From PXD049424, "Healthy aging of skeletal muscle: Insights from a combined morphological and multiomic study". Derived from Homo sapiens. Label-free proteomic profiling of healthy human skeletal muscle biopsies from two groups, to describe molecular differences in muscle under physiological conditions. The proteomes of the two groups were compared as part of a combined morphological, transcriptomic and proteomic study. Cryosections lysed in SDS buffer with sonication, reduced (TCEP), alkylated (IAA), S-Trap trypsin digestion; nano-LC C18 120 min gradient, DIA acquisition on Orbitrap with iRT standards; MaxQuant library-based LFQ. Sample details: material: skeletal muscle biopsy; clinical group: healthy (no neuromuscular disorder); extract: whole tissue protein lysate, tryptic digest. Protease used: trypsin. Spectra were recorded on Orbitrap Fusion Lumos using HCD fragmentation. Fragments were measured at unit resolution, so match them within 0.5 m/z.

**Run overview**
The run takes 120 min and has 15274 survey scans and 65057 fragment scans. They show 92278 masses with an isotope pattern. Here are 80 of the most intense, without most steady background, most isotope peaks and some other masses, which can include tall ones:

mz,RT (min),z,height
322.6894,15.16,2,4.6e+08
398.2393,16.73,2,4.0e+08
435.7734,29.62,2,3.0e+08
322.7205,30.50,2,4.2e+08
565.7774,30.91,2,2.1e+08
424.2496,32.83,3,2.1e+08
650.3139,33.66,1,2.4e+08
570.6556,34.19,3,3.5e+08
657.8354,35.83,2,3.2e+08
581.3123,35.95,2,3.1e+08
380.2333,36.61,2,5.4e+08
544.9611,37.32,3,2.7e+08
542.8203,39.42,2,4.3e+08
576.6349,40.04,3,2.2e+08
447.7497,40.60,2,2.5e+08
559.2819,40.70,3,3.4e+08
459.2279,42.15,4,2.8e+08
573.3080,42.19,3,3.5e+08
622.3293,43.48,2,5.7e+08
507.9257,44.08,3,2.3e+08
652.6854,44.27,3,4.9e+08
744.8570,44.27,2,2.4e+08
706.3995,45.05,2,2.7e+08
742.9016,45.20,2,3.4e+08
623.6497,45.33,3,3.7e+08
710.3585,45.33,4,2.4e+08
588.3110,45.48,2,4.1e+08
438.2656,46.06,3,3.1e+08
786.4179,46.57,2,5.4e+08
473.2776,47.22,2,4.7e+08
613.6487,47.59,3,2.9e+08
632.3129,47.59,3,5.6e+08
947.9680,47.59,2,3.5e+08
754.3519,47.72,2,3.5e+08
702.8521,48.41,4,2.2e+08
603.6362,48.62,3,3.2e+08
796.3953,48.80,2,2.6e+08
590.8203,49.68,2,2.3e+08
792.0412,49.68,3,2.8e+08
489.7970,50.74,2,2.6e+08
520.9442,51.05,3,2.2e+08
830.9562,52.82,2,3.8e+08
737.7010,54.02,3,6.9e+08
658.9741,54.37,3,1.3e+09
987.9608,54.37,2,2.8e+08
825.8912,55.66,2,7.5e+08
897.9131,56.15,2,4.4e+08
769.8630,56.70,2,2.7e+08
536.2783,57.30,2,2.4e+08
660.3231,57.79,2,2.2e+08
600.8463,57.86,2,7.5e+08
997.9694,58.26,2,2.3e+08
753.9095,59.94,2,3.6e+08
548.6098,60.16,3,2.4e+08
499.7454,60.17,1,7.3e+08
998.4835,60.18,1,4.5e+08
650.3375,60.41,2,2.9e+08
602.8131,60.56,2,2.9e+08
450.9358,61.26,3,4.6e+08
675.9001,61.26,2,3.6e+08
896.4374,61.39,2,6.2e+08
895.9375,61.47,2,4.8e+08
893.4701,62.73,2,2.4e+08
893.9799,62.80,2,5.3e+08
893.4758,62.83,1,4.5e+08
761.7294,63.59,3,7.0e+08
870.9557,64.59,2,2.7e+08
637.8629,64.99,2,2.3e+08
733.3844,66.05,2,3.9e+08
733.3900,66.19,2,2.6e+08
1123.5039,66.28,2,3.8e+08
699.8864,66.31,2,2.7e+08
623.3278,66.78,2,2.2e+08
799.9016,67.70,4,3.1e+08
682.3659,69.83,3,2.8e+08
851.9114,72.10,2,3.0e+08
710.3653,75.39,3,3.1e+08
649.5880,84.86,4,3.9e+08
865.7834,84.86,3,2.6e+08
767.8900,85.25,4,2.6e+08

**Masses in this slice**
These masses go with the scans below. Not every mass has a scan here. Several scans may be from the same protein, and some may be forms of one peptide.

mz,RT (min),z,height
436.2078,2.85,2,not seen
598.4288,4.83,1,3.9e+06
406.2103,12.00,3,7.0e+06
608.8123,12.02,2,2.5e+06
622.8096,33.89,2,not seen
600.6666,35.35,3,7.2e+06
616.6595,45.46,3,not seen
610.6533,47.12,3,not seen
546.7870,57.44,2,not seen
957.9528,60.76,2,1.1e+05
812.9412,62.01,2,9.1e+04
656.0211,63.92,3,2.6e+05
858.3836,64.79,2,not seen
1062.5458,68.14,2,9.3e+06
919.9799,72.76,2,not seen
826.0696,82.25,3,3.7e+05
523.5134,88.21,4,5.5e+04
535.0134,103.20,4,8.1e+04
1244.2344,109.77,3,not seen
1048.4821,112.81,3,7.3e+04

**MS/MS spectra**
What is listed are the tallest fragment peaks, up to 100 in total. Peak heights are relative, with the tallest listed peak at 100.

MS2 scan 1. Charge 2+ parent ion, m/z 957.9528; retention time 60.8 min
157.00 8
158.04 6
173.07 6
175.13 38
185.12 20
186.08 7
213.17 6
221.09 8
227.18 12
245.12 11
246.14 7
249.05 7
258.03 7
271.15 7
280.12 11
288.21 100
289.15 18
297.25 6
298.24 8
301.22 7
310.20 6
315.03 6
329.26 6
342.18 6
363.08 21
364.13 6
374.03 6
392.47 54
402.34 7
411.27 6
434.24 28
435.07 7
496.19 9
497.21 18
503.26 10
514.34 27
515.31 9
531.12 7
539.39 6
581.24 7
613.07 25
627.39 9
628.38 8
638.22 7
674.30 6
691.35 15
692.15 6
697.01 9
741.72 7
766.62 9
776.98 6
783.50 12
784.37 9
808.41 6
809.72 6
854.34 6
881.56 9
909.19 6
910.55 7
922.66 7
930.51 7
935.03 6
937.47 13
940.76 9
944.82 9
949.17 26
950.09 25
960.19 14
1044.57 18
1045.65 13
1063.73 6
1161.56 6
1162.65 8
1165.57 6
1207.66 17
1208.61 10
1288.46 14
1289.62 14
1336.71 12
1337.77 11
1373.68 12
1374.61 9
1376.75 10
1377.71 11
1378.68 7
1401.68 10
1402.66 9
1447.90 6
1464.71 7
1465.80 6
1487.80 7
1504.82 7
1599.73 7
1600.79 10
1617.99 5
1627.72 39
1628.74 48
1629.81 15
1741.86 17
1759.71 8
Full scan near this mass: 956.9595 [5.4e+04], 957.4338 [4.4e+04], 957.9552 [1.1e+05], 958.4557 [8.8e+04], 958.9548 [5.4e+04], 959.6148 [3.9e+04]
Candidate sequences:
* (fo)-GYNAQEYYDRIPELR: 80%
Protein: Glycogen phosphorylase, muscle form (PYGM, P11217), if the peptide is right
Annotation:
175.13  y1
221.09  a2
249.05  b2
271.15  y2-NH3
288.21  y2
363.08  b3
364.13  b3 iso1
434.24  b4
435.07  b4 iso1
497.21  y4-NH3
514.34  y4
515.31  y4 iso1
613.07  y9²⁺
627.39  y5
674.30  b6-NH3
691.35  b6
692.15  b6 iso1
776.98  y12²⁺
783.50  y6
854.34  b7
881.56  y7-NH3
949.17  precursor-H2O²⁺
1044.57  y8-NH3
1045.65  y8-NH3 iso1
1207.66  y9-NH3
1208.61  y9-NH3 iso1
1288.46  b10
1289.62  b10 iso1
1336.71  y10-NH3
1337.77  y10-NH3 iso1
1401.68  b11
1402.66  b11 iso1
1464.71  y11-NH3
1465.80  y11-NH3 iso1
1599.73  a13
1627.72  b13
1628.74  b13 iso1

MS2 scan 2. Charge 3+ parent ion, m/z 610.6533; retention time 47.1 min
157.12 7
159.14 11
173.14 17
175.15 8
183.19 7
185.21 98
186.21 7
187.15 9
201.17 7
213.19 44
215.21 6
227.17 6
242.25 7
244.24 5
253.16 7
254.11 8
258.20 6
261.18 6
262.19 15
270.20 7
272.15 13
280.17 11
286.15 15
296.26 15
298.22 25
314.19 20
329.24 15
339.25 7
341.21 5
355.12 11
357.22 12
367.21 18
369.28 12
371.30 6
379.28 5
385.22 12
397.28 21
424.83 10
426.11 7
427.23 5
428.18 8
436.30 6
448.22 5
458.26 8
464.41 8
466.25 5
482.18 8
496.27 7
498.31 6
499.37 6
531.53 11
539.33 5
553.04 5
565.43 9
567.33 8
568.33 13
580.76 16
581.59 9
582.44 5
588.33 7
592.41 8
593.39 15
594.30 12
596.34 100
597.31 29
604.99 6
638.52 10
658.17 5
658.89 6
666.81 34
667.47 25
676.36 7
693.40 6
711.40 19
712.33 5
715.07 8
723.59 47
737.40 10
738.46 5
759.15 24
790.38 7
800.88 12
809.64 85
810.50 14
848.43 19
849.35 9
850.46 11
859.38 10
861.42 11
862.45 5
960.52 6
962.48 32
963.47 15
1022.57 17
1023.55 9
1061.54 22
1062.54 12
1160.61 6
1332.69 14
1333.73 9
Candidate sequences:
* LVTAIGDVVNHDPAVGD(-h2o)R: 90%
Protein: Glycogen phosphorylase, muscle form (PYGM, P11217)
Annotation:
157.12  y1-H2O
175.15  y1
185.21  a2
213.19  b2
254.11  y2-H2O
272.15  y2
286.15  a3
296.26  b3-H2O
314.19  b3
329.24  y3
367.21  b4-H2O
385.22  b4
424.83  y8²⁺
428.18  y4
498.31  b5
499.37  y5
531.53  y10²⁺
580.76  y11²⁺
596.34  y6
597.31  y6 iso1
638.52  y12²⁺
666.81  y13²⁺
711.40  y7
712.33  y7 iso1
723.59  y14²⁺
759.15  y15²⁺
809.64  y16²⁺
848.43  y8
849.35  y8 iso1
859.38  y17²⁺
962.48  y9
963.47  y9 iso1
1061.54  y10
1062.54  y10 iso1
1160.61  y11
1332.69  y13
1333.73  y13 iso1

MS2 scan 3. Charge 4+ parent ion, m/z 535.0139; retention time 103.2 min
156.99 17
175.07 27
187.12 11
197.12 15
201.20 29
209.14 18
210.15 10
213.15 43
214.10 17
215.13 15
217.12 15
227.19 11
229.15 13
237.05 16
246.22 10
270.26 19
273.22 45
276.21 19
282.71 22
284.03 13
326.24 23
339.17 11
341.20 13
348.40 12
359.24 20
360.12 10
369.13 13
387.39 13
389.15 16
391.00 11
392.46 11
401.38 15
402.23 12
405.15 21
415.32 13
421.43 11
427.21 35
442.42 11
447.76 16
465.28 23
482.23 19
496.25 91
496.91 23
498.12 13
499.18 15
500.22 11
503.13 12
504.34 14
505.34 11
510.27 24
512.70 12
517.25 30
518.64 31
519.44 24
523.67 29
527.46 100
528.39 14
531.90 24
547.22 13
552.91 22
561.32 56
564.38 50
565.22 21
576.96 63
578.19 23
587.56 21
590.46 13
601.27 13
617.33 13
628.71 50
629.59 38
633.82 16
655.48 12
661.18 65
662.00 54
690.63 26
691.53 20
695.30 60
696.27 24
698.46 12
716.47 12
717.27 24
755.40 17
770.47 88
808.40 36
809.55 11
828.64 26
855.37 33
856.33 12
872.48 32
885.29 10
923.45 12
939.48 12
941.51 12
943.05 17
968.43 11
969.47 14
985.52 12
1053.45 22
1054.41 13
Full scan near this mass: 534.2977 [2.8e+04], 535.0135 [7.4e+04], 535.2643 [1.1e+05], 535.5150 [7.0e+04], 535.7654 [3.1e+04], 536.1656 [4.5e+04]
Candidate sequences:
* (fo)-QPDLFKDIVNMLMHHDR: 85%
Protein: Glycogen phosphorylase, muscle form (PYGM, P11217)
Annotation:
156.99  b1
175.07  y1
341.20  a3
369.13  b3
427.21  y3
482.23  b4
527.46  y8²⁺
564.38  y4
565.22  y4 iso1
576.96  y9²⁺
628.71  y15³⁺
661.18  y16³⁺
695.30  y5
696.27  y5 iso1
808.40  y6
809.55  y6 iso1
828.64  y13²⁺
872.48  b7
885.29  y14²⁺
939.48  y7
985.52  b8
1053.45  y8
1054.41  y8 iso1

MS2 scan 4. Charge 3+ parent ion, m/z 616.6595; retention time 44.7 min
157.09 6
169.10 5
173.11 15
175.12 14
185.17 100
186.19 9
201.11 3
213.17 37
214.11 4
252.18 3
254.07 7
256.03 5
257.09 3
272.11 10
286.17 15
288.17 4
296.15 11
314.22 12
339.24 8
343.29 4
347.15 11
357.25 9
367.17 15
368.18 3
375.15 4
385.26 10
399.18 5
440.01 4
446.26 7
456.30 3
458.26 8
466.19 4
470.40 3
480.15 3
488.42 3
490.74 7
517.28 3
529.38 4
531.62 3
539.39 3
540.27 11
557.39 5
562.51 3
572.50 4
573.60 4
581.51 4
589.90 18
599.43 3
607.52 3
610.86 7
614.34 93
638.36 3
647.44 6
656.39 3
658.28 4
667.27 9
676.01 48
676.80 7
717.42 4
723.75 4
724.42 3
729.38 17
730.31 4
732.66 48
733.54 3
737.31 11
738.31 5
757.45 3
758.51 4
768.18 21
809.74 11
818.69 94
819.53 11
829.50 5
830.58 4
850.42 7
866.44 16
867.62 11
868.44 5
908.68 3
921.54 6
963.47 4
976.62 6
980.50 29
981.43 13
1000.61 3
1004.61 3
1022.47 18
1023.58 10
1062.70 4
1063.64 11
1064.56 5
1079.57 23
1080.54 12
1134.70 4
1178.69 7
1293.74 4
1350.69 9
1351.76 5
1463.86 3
Against scan 2, the neutral mass is about 18.02 Da heavier. Recurring here: scan 2's b2, b3, b4 and y1. Moved by the same mass: that scan's y3 to 347.15, y4 to 446.26, y5 to 517.28, y6 to 614.34, y7 to 729.38.
Candidate sequences:
* LVTAIGDVVNHDPAVGDR: 99%
Protein: Glycogen phosphorylase, muscle form (PYGM, P11217)
Annotation:
157.09  y1-H2O
175.12  y1
185.17  a2
213.17  b2
272.11  y2-H2O
286.17  a3
296.15  b3-H2O
314.22  b3
347.15  y3
357.25  a4
367.17  b4-H2O
368.18  b4-H2O iso1
385.26  b4
446.26  y4
490.74  y9²⁺
517.28  y5
540.27  y10²⁺
589.90  y11²⁺
614.34  y6
647.44  y12²⁺
676.01  y13²⁺
729.38  y7
730.31  y7 iso1
732.66  y14²⁺
768.18  y15²⁺
818.69  y16²⁺
866.44  y8
867.62  y8 iso1
963.47  y9-NH3
980.50  y9
981.43  y9 iso1
1079.57  y10
1080.54  y10 iso1
1178.69  y11
1293.74  y12
1350.69  y13
1351.76  y13 iso1
1463.86  y14

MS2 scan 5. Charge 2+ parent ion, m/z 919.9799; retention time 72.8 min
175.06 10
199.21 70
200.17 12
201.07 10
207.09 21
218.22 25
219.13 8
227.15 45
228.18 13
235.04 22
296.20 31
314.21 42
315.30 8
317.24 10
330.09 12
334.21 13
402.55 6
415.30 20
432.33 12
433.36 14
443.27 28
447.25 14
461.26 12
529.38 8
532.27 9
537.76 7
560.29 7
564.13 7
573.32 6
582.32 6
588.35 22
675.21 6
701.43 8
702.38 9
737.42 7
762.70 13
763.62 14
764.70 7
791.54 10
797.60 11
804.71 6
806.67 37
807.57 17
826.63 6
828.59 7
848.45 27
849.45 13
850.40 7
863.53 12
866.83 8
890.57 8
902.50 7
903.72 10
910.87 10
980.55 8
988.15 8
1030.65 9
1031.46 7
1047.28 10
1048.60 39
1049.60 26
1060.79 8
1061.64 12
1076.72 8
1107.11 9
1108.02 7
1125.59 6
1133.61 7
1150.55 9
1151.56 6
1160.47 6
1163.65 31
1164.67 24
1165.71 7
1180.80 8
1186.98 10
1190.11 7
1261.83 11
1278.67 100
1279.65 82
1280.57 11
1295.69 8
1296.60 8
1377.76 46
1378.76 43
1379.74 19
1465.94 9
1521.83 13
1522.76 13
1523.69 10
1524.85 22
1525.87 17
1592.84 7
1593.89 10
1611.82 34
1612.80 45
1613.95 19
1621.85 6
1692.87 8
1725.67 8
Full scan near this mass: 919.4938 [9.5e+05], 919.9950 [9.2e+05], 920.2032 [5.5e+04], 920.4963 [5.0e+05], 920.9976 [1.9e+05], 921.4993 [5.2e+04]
Candidate sequences: none found

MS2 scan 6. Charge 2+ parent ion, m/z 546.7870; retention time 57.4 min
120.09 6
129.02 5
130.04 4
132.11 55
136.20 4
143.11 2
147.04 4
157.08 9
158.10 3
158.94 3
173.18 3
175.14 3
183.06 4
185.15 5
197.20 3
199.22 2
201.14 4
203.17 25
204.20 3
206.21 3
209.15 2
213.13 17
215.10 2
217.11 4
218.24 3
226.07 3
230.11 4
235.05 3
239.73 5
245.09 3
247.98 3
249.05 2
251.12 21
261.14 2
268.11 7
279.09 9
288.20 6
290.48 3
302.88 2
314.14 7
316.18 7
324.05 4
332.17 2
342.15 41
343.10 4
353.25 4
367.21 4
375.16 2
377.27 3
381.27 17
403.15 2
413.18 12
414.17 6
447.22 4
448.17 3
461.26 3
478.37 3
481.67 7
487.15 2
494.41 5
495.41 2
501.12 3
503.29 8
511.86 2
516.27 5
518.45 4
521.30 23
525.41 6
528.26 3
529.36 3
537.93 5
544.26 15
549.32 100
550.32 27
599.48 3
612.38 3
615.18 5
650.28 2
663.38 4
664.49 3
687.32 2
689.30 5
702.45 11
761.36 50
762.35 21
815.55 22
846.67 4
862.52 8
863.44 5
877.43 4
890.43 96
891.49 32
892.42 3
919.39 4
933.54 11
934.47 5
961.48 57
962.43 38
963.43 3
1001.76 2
Candidate sequences:
* (pyro)-QRLPAPDEAI: 99%
Protein: Glycogen phosphorylase, muscle form (PYGM, P11217)
Annotation:
132.11  y1
185.15  y2-H2O
203.17  y2
251.12  b2-NH3
268.11  b2
314.14  y3-H2O
332.17  y3
353.25  a3
381.27  b3
447.22  y4
461.26  b4-NH3
478.37  b4
521.30  a5
544.26  y5
549.32  b5
550.32  b5 iso1
761.36  b7
762.35  b7 iso1
890.43  b8
891.49  b8 iso1
933.54  a9
961.48  b9
962.43  b9 iso1

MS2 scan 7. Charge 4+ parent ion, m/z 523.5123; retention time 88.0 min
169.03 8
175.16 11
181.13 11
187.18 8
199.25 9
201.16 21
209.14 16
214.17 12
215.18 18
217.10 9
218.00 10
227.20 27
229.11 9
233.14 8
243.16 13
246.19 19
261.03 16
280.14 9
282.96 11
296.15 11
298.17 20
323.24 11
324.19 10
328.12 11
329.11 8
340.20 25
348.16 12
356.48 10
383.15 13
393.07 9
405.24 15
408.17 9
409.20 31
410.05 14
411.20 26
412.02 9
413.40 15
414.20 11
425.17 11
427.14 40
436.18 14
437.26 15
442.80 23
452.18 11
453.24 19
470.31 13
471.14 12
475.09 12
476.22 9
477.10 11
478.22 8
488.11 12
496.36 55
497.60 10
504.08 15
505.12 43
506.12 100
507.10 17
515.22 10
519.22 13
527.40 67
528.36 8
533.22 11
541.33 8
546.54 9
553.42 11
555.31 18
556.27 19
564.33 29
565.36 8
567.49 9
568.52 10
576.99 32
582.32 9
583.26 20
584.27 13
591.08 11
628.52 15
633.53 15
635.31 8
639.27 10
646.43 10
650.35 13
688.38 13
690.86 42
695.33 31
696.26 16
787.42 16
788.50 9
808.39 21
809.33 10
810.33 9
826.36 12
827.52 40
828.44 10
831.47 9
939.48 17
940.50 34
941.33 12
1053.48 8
Compared with scan 3, the neutral mass is about 46.01 Da lighter. The peaks in common include that scan's y1, y3, y4, y5, y6, y8 and y8²⁺. Shifted by that mass: scan 3's b4 to 436.18, b7 to 826.36.
Candidate sequences:
* QPD(-h2o)LFKDIVNMLMHHDR: 60%
* QPDLFKD(-h2o)IVNMLMHHDR: 15%
Protein: Glycogen phosphorylase, muscle form (PYGM, P11217), if the peptide is right
Annotation for the leading candidate:
175.16  y1
209.14  b2-NH3
409.20  y3-H2O
427.14  y3
436.18  b4
470.31  b8²⁺ or y7²⁺
527.40  y8²⁺
564.33  y4
565.36  y4 iso1
576.99  b10²⁺ or y9²⁺
583.26  b5
633.53  y10²⁺ or b11-H2O²⁺
690.86  y11²⁺
695.33  y5
696.26  y5 iso1
808.39  y6
809.33  y6 iso1
826.36  b7
939.48  y7 or b8
1053.48  y8

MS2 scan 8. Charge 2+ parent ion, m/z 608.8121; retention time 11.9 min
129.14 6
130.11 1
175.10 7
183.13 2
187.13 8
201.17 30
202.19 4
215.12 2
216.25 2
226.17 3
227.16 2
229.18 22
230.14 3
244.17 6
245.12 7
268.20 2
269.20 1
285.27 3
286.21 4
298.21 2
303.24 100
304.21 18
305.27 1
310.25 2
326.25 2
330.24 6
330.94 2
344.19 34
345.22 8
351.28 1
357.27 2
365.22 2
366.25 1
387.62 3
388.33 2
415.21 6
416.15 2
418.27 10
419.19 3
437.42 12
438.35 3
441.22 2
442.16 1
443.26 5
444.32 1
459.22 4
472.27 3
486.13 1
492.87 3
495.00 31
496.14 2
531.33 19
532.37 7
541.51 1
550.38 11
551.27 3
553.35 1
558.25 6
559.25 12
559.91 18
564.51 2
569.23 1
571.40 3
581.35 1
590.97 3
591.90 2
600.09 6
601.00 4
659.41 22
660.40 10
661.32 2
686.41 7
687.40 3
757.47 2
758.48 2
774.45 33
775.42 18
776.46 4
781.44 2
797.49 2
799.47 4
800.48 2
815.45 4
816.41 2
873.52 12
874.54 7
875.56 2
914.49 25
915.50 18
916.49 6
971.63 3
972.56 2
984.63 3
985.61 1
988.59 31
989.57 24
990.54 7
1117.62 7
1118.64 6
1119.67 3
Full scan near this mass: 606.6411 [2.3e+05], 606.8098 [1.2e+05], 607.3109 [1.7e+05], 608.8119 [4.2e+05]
Candidate sequences:
* VEDVDKLDQR: 99%
Protein: Glycogen phosphorylase, muscle form (PYGM, P11217)
Annotation:
175.10  y1
201.17  a2
229.18  b2
285.27  y2-H2O
286.21  y2-NH3
303.24  y2
330.24  y5²⁺
344.19  b3
415.21  a4
418.27  y3
419.19  y3 iso1
437.42  y7²⁺
443.26  b4
444.32  b4 iso1
495.00  y8²⁺
531.33  y4
532.37  y4 iso1
550.38  y9-H2O²⁺
558.25  b5
559.25  y9²⁺
659.41  y5
660.40  y5 iso1
686.41  b6
687.40  b6 iso1
757.47  y6-NH3
774.45  y6
775.42  y6 iso1
799.47  b7
800.48  b7 iso1
873.52  y7
874.54  y7 iso1
914.49  b8
915.50  b8 iso1
988.59  y8
989.57  y8 iso1
1117.62  y9
1118.64  y9 iso1

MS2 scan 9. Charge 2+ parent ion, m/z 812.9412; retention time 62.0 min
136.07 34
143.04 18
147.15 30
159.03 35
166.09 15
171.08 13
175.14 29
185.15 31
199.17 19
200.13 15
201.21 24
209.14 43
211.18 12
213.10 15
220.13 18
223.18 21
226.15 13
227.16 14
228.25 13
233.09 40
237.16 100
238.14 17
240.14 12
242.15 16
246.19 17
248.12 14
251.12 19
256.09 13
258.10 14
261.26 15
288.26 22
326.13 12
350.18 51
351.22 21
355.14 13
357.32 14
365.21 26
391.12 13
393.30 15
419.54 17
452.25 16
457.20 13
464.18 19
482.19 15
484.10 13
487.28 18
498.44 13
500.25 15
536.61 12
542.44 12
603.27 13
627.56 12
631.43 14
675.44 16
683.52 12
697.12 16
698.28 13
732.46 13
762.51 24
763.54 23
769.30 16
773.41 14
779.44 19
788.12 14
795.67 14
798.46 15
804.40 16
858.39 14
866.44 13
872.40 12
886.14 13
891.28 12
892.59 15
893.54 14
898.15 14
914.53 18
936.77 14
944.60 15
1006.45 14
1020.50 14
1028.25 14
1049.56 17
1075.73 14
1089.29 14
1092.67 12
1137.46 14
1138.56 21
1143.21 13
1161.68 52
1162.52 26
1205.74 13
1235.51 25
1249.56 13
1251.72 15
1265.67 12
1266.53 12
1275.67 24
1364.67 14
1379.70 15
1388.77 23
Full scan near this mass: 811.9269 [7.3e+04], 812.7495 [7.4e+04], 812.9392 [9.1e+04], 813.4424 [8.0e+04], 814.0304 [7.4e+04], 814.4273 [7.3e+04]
Candidate sequences:
* VHINPNSLFDIQ(deam)VK: 35%
* VHINPN(deam)SLFDIQVK: 30%
Protein: Glycogen phosphorylase, muscle form (PYGM, P11217), if the peptide is right
Annotation for the leading candidate:
147.15  y1
209.14  a2
237.16  b2
246.19  y2
350.18  b3
464.18  b4
603.27  y5
675.44  b6
732.46  y6-H2O
762.51  b7
1161.68  y10
1162.52  y10 iso1
1275.67  y11
1379.70  b12
1388.77  y12

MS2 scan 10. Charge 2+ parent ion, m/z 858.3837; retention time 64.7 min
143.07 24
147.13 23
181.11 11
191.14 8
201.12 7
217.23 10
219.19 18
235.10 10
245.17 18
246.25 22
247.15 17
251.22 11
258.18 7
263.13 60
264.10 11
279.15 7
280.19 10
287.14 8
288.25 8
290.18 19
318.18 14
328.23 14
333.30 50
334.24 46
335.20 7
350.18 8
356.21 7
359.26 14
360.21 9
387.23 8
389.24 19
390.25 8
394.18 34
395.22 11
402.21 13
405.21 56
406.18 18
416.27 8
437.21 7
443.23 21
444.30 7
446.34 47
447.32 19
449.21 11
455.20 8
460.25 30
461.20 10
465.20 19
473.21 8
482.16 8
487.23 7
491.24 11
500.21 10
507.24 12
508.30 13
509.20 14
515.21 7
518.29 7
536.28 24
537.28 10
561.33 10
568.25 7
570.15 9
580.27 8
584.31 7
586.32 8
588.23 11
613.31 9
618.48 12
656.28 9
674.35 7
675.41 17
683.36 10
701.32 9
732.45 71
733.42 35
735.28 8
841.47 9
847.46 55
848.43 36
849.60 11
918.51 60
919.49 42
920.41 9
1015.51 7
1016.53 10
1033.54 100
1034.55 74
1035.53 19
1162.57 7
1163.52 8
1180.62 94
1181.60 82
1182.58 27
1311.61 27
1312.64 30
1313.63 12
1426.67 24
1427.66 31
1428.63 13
Candidate sequences:
* AAFDMFDADGGGDISVK: 99%
Protein: Troponin C, skeletal muscle (TNNC2, P02585)
Annotation:
143.07  b2
147.13  y1
246.25  y2
290.18  b3
333.30  y3
387.23  b4-H2O
405.21  b4
406.18  b4 iso1
446.34  y4
447.32  y4 iso1
508.30  a5
518.29  b5-H2O
536.28  b5
537.28  b5 iso1
561.33  y5
618.48  y6
675.41  y7
683.36  b6
732.45  y8
733.42  y8 iso1
847.46  y9
848.43  y9 iso1
918.51  y10
919.49  y10 iso1
1015.51  y11-H2O
1016.53  y11-NH3
1033.54  y11
1034.55  y11 iso1
1162.57  y12-H2O
1163.52  y12-NH3
1180.62  y12
1181.60  y12 iso1
1311.61  y13
1426.67  y14

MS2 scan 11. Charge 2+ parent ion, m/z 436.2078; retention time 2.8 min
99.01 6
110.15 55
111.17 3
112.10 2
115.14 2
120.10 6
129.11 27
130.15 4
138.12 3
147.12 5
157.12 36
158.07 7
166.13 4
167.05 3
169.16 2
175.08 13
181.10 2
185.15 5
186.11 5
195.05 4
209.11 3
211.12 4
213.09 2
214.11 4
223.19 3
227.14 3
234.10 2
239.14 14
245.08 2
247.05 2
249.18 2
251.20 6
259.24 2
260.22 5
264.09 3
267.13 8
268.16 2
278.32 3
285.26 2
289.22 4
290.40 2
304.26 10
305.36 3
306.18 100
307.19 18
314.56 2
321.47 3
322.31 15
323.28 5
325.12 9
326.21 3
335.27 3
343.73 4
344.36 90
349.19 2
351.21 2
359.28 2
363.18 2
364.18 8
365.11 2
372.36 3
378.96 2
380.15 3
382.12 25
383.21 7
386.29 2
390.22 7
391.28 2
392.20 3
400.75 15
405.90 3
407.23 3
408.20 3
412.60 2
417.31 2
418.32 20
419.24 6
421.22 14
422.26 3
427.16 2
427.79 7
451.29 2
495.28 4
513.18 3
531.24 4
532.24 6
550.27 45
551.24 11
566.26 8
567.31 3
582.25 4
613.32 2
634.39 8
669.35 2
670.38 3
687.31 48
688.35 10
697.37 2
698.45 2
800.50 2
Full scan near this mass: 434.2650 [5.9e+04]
Candidate sequences:
* ALHEDMR: 99%
Protein: Smoothelin-like protein 2 (SMTNL2, Q2TAL5)
Annotation:
110.15  immonium H
157.12  a2
175.08  y1
185.15  b2
304.26  b3-H2O
306.18  y2
322.31  b3
344.36  y5²⁺
400.75  y6²⁺
421.22  y3
422.26  y3 iso1
451.29  b4
532.24  y4-H2O
550.27  y4
551.24  y4 iso1
566.26  b5
567.31  b5 iso1
687.31  y5
688.35  y5 iso1
697.37  b6

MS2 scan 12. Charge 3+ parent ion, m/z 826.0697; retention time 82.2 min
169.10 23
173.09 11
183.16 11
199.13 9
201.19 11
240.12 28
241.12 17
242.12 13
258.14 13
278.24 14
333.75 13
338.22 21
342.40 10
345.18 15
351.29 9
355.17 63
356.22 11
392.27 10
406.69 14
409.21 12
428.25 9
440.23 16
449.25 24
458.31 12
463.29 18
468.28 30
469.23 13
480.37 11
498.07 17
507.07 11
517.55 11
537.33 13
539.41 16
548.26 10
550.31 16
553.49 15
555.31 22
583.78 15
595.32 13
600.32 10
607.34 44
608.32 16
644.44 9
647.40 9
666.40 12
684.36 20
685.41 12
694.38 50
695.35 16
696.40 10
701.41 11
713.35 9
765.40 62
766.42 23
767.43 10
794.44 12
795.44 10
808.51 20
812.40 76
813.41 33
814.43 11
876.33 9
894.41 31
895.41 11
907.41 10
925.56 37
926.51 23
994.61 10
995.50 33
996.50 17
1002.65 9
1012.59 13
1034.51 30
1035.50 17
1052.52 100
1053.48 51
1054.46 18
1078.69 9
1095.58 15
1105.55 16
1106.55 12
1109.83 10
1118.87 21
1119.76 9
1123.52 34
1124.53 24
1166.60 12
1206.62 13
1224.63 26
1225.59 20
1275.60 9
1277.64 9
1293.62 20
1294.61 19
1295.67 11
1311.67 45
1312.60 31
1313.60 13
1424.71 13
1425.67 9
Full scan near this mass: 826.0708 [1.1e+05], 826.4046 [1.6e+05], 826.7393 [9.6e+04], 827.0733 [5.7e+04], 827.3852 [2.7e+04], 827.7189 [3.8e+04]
Candidate sequences:
* (fo)-VIPAADLSEQISTAGTEASGTGNMK: 85%
Protein: Glycogen phosphorylase, muscle form (PYGM, P11217)
Annotation:
278.24  y2
338.22  b3
392.27  y3
409.21  b4
449.25  y4
480.37  b5
550.31  y5
595.32  b6
607.34  y6
608.32  y6 iso1
694.38  y7
695.35  y7 iso1
765.40  y8
766.42  y8 iso1
894.41  y9
895.41  y9 iso1
995.50  y10
996.50  y10 iso1
1052.52  y11
1053.48  y11 iso1
1118.87  y23²⁺
1123.52  y12
1124.53  y12 iso1
1224.63  y13
1225.59  y13 iso1
1311.67  y14
1312.60  y14 iso1
1424.71  y15 or b14

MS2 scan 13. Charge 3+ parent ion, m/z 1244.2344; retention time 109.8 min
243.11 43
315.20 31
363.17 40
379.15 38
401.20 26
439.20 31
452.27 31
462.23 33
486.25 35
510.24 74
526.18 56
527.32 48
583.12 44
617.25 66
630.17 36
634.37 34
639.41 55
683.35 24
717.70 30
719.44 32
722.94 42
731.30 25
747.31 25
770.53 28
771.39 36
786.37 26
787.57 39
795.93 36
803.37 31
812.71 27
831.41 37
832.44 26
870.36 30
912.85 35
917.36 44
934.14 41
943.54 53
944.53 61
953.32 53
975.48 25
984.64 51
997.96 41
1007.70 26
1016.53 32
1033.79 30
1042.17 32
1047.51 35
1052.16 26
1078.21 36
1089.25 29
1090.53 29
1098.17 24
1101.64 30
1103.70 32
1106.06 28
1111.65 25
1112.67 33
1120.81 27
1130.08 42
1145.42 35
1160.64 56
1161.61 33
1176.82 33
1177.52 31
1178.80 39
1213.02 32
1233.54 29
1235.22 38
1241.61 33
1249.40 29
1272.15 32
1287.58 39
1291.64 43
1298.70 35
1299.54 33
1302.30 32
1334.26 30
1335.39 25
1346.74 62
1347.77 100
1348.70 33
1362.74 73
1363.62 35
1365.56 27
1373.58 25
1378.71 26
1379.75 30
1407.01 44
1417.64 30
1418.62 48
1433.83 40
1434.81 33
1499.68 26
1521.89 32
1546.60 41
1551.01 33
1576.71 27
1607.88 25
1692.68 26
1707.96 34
Candidate sequences:
* FMLNGALTIGTMDGANVEMAEEAGEENFFIFGM(ox)R via the M+2 peak: 60%
* FMLNGALTIGTMDGANVEM(ox)AEEAGEENFFIFGMR via the M+2 peak: 20%
Protein: Glycogen phosphorylase, muscle form (PYGM, P11217), if the peptide is right
Annotation for the leading candidate:
379.15  y3
526.18  y4
634.37  b6
639.41  y5
683.35  b13²⁺
717.70  y12²⁺
747.31  b7
786.37  y6
1047.51  y8
1101.64  b11-H2O
1176.82  y9
1213.02  b24²⁺
1233.54  b12-NH3
1362.74  y11
1363.62  y11 iso1
1365.56  b13
1433.83  y12
1434.81  y12 iso1
1607.88  b16

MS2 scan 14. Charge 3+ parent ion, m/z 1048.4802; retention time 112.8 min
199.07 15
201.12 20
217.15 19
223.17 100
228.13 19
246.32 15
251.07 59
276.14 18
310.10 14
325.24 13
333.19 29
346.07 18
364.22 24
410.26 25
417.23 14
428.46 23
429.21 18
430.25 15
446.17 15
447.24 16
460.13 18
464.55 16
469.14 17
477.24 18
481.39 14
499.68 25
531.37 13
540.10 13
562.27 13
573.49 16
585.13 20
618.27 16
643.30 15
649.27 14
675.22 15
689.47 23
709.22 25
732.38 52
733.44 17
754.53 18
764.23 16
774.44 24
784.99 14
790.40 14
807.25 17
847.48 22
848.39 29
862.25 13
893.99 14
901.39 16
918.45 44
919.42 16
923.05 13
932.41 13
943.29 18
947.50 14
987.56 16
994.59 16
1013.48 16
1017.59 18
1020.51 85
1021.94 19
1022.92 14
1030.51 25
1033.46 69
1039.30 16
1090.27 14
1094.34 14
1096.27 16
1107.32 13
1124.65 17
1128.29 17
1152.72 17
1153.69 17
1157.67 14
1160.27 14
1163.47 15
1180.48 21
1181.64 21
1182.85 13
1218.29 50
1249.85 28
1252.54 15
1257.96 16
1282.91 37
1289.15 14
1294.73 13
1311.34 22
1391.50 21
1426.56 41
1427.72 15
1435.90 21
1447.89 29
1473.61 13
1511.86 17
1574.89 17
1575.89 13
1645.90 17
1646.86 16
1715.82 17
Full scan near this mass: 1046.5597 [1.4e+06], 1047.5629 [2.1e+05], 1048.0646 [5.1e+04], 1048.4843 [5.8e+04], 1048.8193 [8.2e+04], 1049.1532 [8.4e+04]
Relative to scan 10, the neutral mass is about 1427.67 Da heavier. Shared peaks include that scan's y6, y7, y8, y9, y10, y11, y12 and y14.
Candidate sequences:
* SYLSEEMIAEFKAAFDMFDADGGGDISVK: 99%
Protein: Troponin C, skeletal muscle (TNNC2, P02585)
Annotation:
223.17  a2
228.13  y2-H2O
251.07  b2
333.19  y3
364.22  b3
429.21  y4-NH3
446.17  y4
562.27  b5-H2O
618.27  y6
675.22  y7
709.22  b6
732.38  y8
733.44  y8 iso1
847.48  y9
901.39  y10-NH3
918.45  y10
919.42  y10 iso1
1033.46  y11
1096.27  y21²⁺
1152.72  y22²⁺
1163.47  y12-NH3
1180.48  y12
1218.29  y23²⁺
1282.91  y24²⁺
1426.56  y14
1427.72  y14 iso1
1715.82  y17

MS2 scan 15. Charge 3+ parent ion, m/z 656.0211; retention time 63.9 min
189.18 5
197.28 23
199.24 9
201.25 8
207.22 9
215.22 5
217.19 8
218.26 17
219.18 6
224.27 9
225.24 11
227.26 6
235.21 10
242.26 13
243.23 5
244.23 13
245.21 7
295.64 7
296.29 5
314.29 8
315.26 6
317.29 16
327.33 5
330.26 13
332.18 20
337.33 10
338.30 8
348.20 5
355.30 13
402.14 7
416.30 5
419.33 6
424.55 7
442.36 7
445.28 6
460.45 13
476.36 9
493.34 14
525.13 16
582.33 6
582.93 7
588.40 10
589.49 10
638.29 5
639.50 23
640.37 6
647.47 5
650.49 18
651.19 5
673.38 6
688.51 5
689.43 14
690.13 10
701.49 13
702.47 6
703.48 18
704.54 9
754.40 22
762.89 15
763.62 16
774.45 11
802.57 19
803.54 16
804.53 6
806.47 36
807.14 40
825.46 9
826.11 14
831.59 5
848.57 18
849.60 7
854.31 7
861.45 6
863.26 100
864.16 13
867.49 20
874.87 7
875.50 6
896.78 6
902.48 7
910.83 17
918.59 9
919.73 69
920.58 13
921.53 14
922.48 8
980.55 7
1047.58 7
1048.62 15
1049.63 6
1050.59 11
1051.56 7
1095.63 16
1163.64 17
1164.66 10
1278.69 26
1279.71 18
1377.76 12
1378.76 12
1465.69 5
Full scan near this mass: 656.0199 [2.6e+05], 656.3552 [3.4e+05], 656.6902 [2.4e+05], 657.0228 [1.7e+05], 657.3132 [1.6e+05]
Candidate sequences:
* KLLSFVDDEAFIRDVAK: 90%
Protein: Glycogen phosphorylase, muscle form (PYGM, P11217)
Annotation:
218.26  y2
224.27  b2-H2O
225.24  b2-NH3
242.26  b2
317.29  y3
327.33  a3
337.33  b3-H2O
355.30  b3
442.36  b4
525.13  y9²⁺
582.33  y10²⁺
588.40  y5
589.49  b5
688.51  b6
689.43  y12²⁺
690.13  b12²⁺
701.49  y6
702.47  y6 iso1
762.89  y13²⁺
806.47  y14²⁺
825.46  b14²⁺
831.59  y7-NH3
848.57  y7
849.60  y7 iso1
863.26  y15²⁺
910.83  b16²⁺ or y16-H2O²⁺
918.59  b8
919.73  y16²⁺
1047.58  b9
1048.62  y9
1049.63  y9 iso1
1163.64  y10
1164.66  y10 iso1
1278.69  y11
1279.71  y11 iso1
1377.76  y12

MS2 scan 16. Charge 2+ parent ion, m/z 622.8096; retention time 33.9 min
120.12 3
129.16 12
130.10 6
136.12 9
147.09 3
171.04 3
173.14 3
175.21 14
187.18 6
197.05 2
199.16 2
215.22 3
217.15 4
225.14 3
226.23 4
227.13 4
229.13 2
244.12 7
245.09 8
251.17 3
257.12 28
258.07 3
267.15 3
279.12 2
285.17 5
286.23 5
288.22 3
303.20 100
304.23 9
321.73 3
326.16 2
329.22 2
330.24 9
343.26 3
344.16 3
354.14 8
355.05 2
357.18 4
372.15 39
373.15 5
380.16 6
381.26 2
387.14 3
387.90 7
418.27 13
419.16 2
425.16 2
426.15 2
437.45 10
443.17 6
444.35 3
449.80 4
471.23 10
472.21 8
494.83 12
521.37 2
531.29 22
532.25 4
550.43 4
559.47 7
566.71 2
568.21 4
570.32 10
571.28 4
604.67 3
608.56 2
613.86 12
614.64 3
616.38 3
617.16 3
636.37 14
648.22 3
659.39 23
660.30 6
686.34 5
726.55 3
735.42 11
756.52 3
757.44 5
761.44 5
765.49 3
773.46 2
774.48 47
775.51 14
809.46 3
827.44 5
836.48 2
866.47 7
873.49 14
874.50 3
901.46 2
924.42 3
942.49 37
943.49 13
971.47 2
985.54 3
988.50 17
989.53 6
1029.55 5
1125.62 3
Relative to scan 8, this peptide measures about 28.00 Da heavier. Recurring here: scan 8's y4, y5, y5²⁺, y6, y7, y7²⁺, y8 and y8²⁺. Moved by the same mass: that scan's b2 to 257.12, b3 to 372.15, b4 to 471.23, b7 to 827.44, b8 to 942.49.
Candidate sequences:
* (fo)-VEDVDKLDQR: 85%
Protein: Glycogen phosphorylase, muscle form (PYGM, P11217)
Annotation:
175.21  y1
229.13  a2
257.12  b2
285.17  y2-H2O
303.20  y2
330.24  y5²⁺
344.16  a3
354.14  b3-H2O
355.05  b3-H2O iso1
372.15  b3
373.15  b3 iso1
418.27  y3
419.16  y3 iso1
437.45  y7²⁺
443.17  a4
471.23  b4
494.83  y8²⁺
531.29  y4
532.25  y4 iso1
568.21  b5-H2O
613.86  precursor-H2O²⁺
659.39  y5
660.30  y5 iso1
686.34  a6
757.44  y6-NH3
774.48  y6
775.51  y6 iso1
809.46  b7-H2O
827.44  b7
873.49  y7
874.50  y7 iso1
924.42  b8-H2O
942.49  b8
943.49  b8 iso1
971.47  y8-NH3
988.50  y8
989.53  y8 iso1

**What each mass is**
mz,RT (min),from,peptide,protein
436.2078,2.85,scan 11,ALHEDMR,SMTNL2
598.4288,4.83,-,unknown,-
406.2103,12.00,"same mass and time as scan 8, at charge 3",VEDVDKLDQR,PYGM
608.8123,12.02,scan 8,VEDVDKLDQR,PYGM
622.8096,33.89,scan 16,(fo)-VEDVDKLDQR,PYGM
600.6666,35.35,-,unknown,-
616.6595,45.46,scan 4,LVTAIGDVVNHDPAVGDR,PYGM
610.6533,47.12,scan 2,LVTAIGDVVNHDPAVGD(-h2o)R,PYGM
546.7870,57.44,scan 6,(pyro)-QRLPAPDEAI,PYGM
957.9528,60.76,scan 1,(fo)-GYNAQEYYDRIPELR (uncertain),"PYGM, if the peptide is right"
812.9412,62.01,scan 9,VHINPNSLFDIQ(deam)VK (only a guess),"PYGM, if the peptide is right"
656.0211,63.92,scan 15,KLLSFVDDEAFIRDVAK,PYGM
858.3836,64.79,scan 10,AAFDMFDADGGGDISVK,TNNC2
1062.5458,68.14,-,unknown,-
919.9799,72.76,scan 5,unknown,-
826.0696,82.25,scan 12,(fo)-VIPAADLSEQISTAGTEASGTGNMK,PYGM
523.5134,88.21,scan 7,QPD(-h2o)LFKDIVNMLMHHDR (uncertain),"PYGM, if the peptide is right"
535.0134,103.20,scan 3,(fo)-QPDLFKDIVNMLMHHDR,PYGM
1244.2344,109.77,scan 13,FMLNGALTIGTMDGANVEMAEEAGEENFFIFGM(ox)R via the M+2 peak (uncertain),"PYGM, if the peptide is right"
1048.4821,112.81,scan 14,SYLSEEMIAEFKAAFDMFDADGGGDISVK,TNNC2

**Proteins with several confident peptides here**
- Scans 2, 3, 4, 6, 8, 12, 15 and 16: 6 peptides of Glycogen phosphorylase, muscle form (PYGM, P11217). These scans cover residues 521-537, 623-640, 657-681, 716-725, 755-771 and 833-842 of its 842 residues. Scans 1, 7, 9 and 13 may belong here too.
- Scans 10 and 14: 2 peptides of Troponin C, skeletal muscle (TNNC2, P02585). These scans cover residues 10-38 of its 160 residues.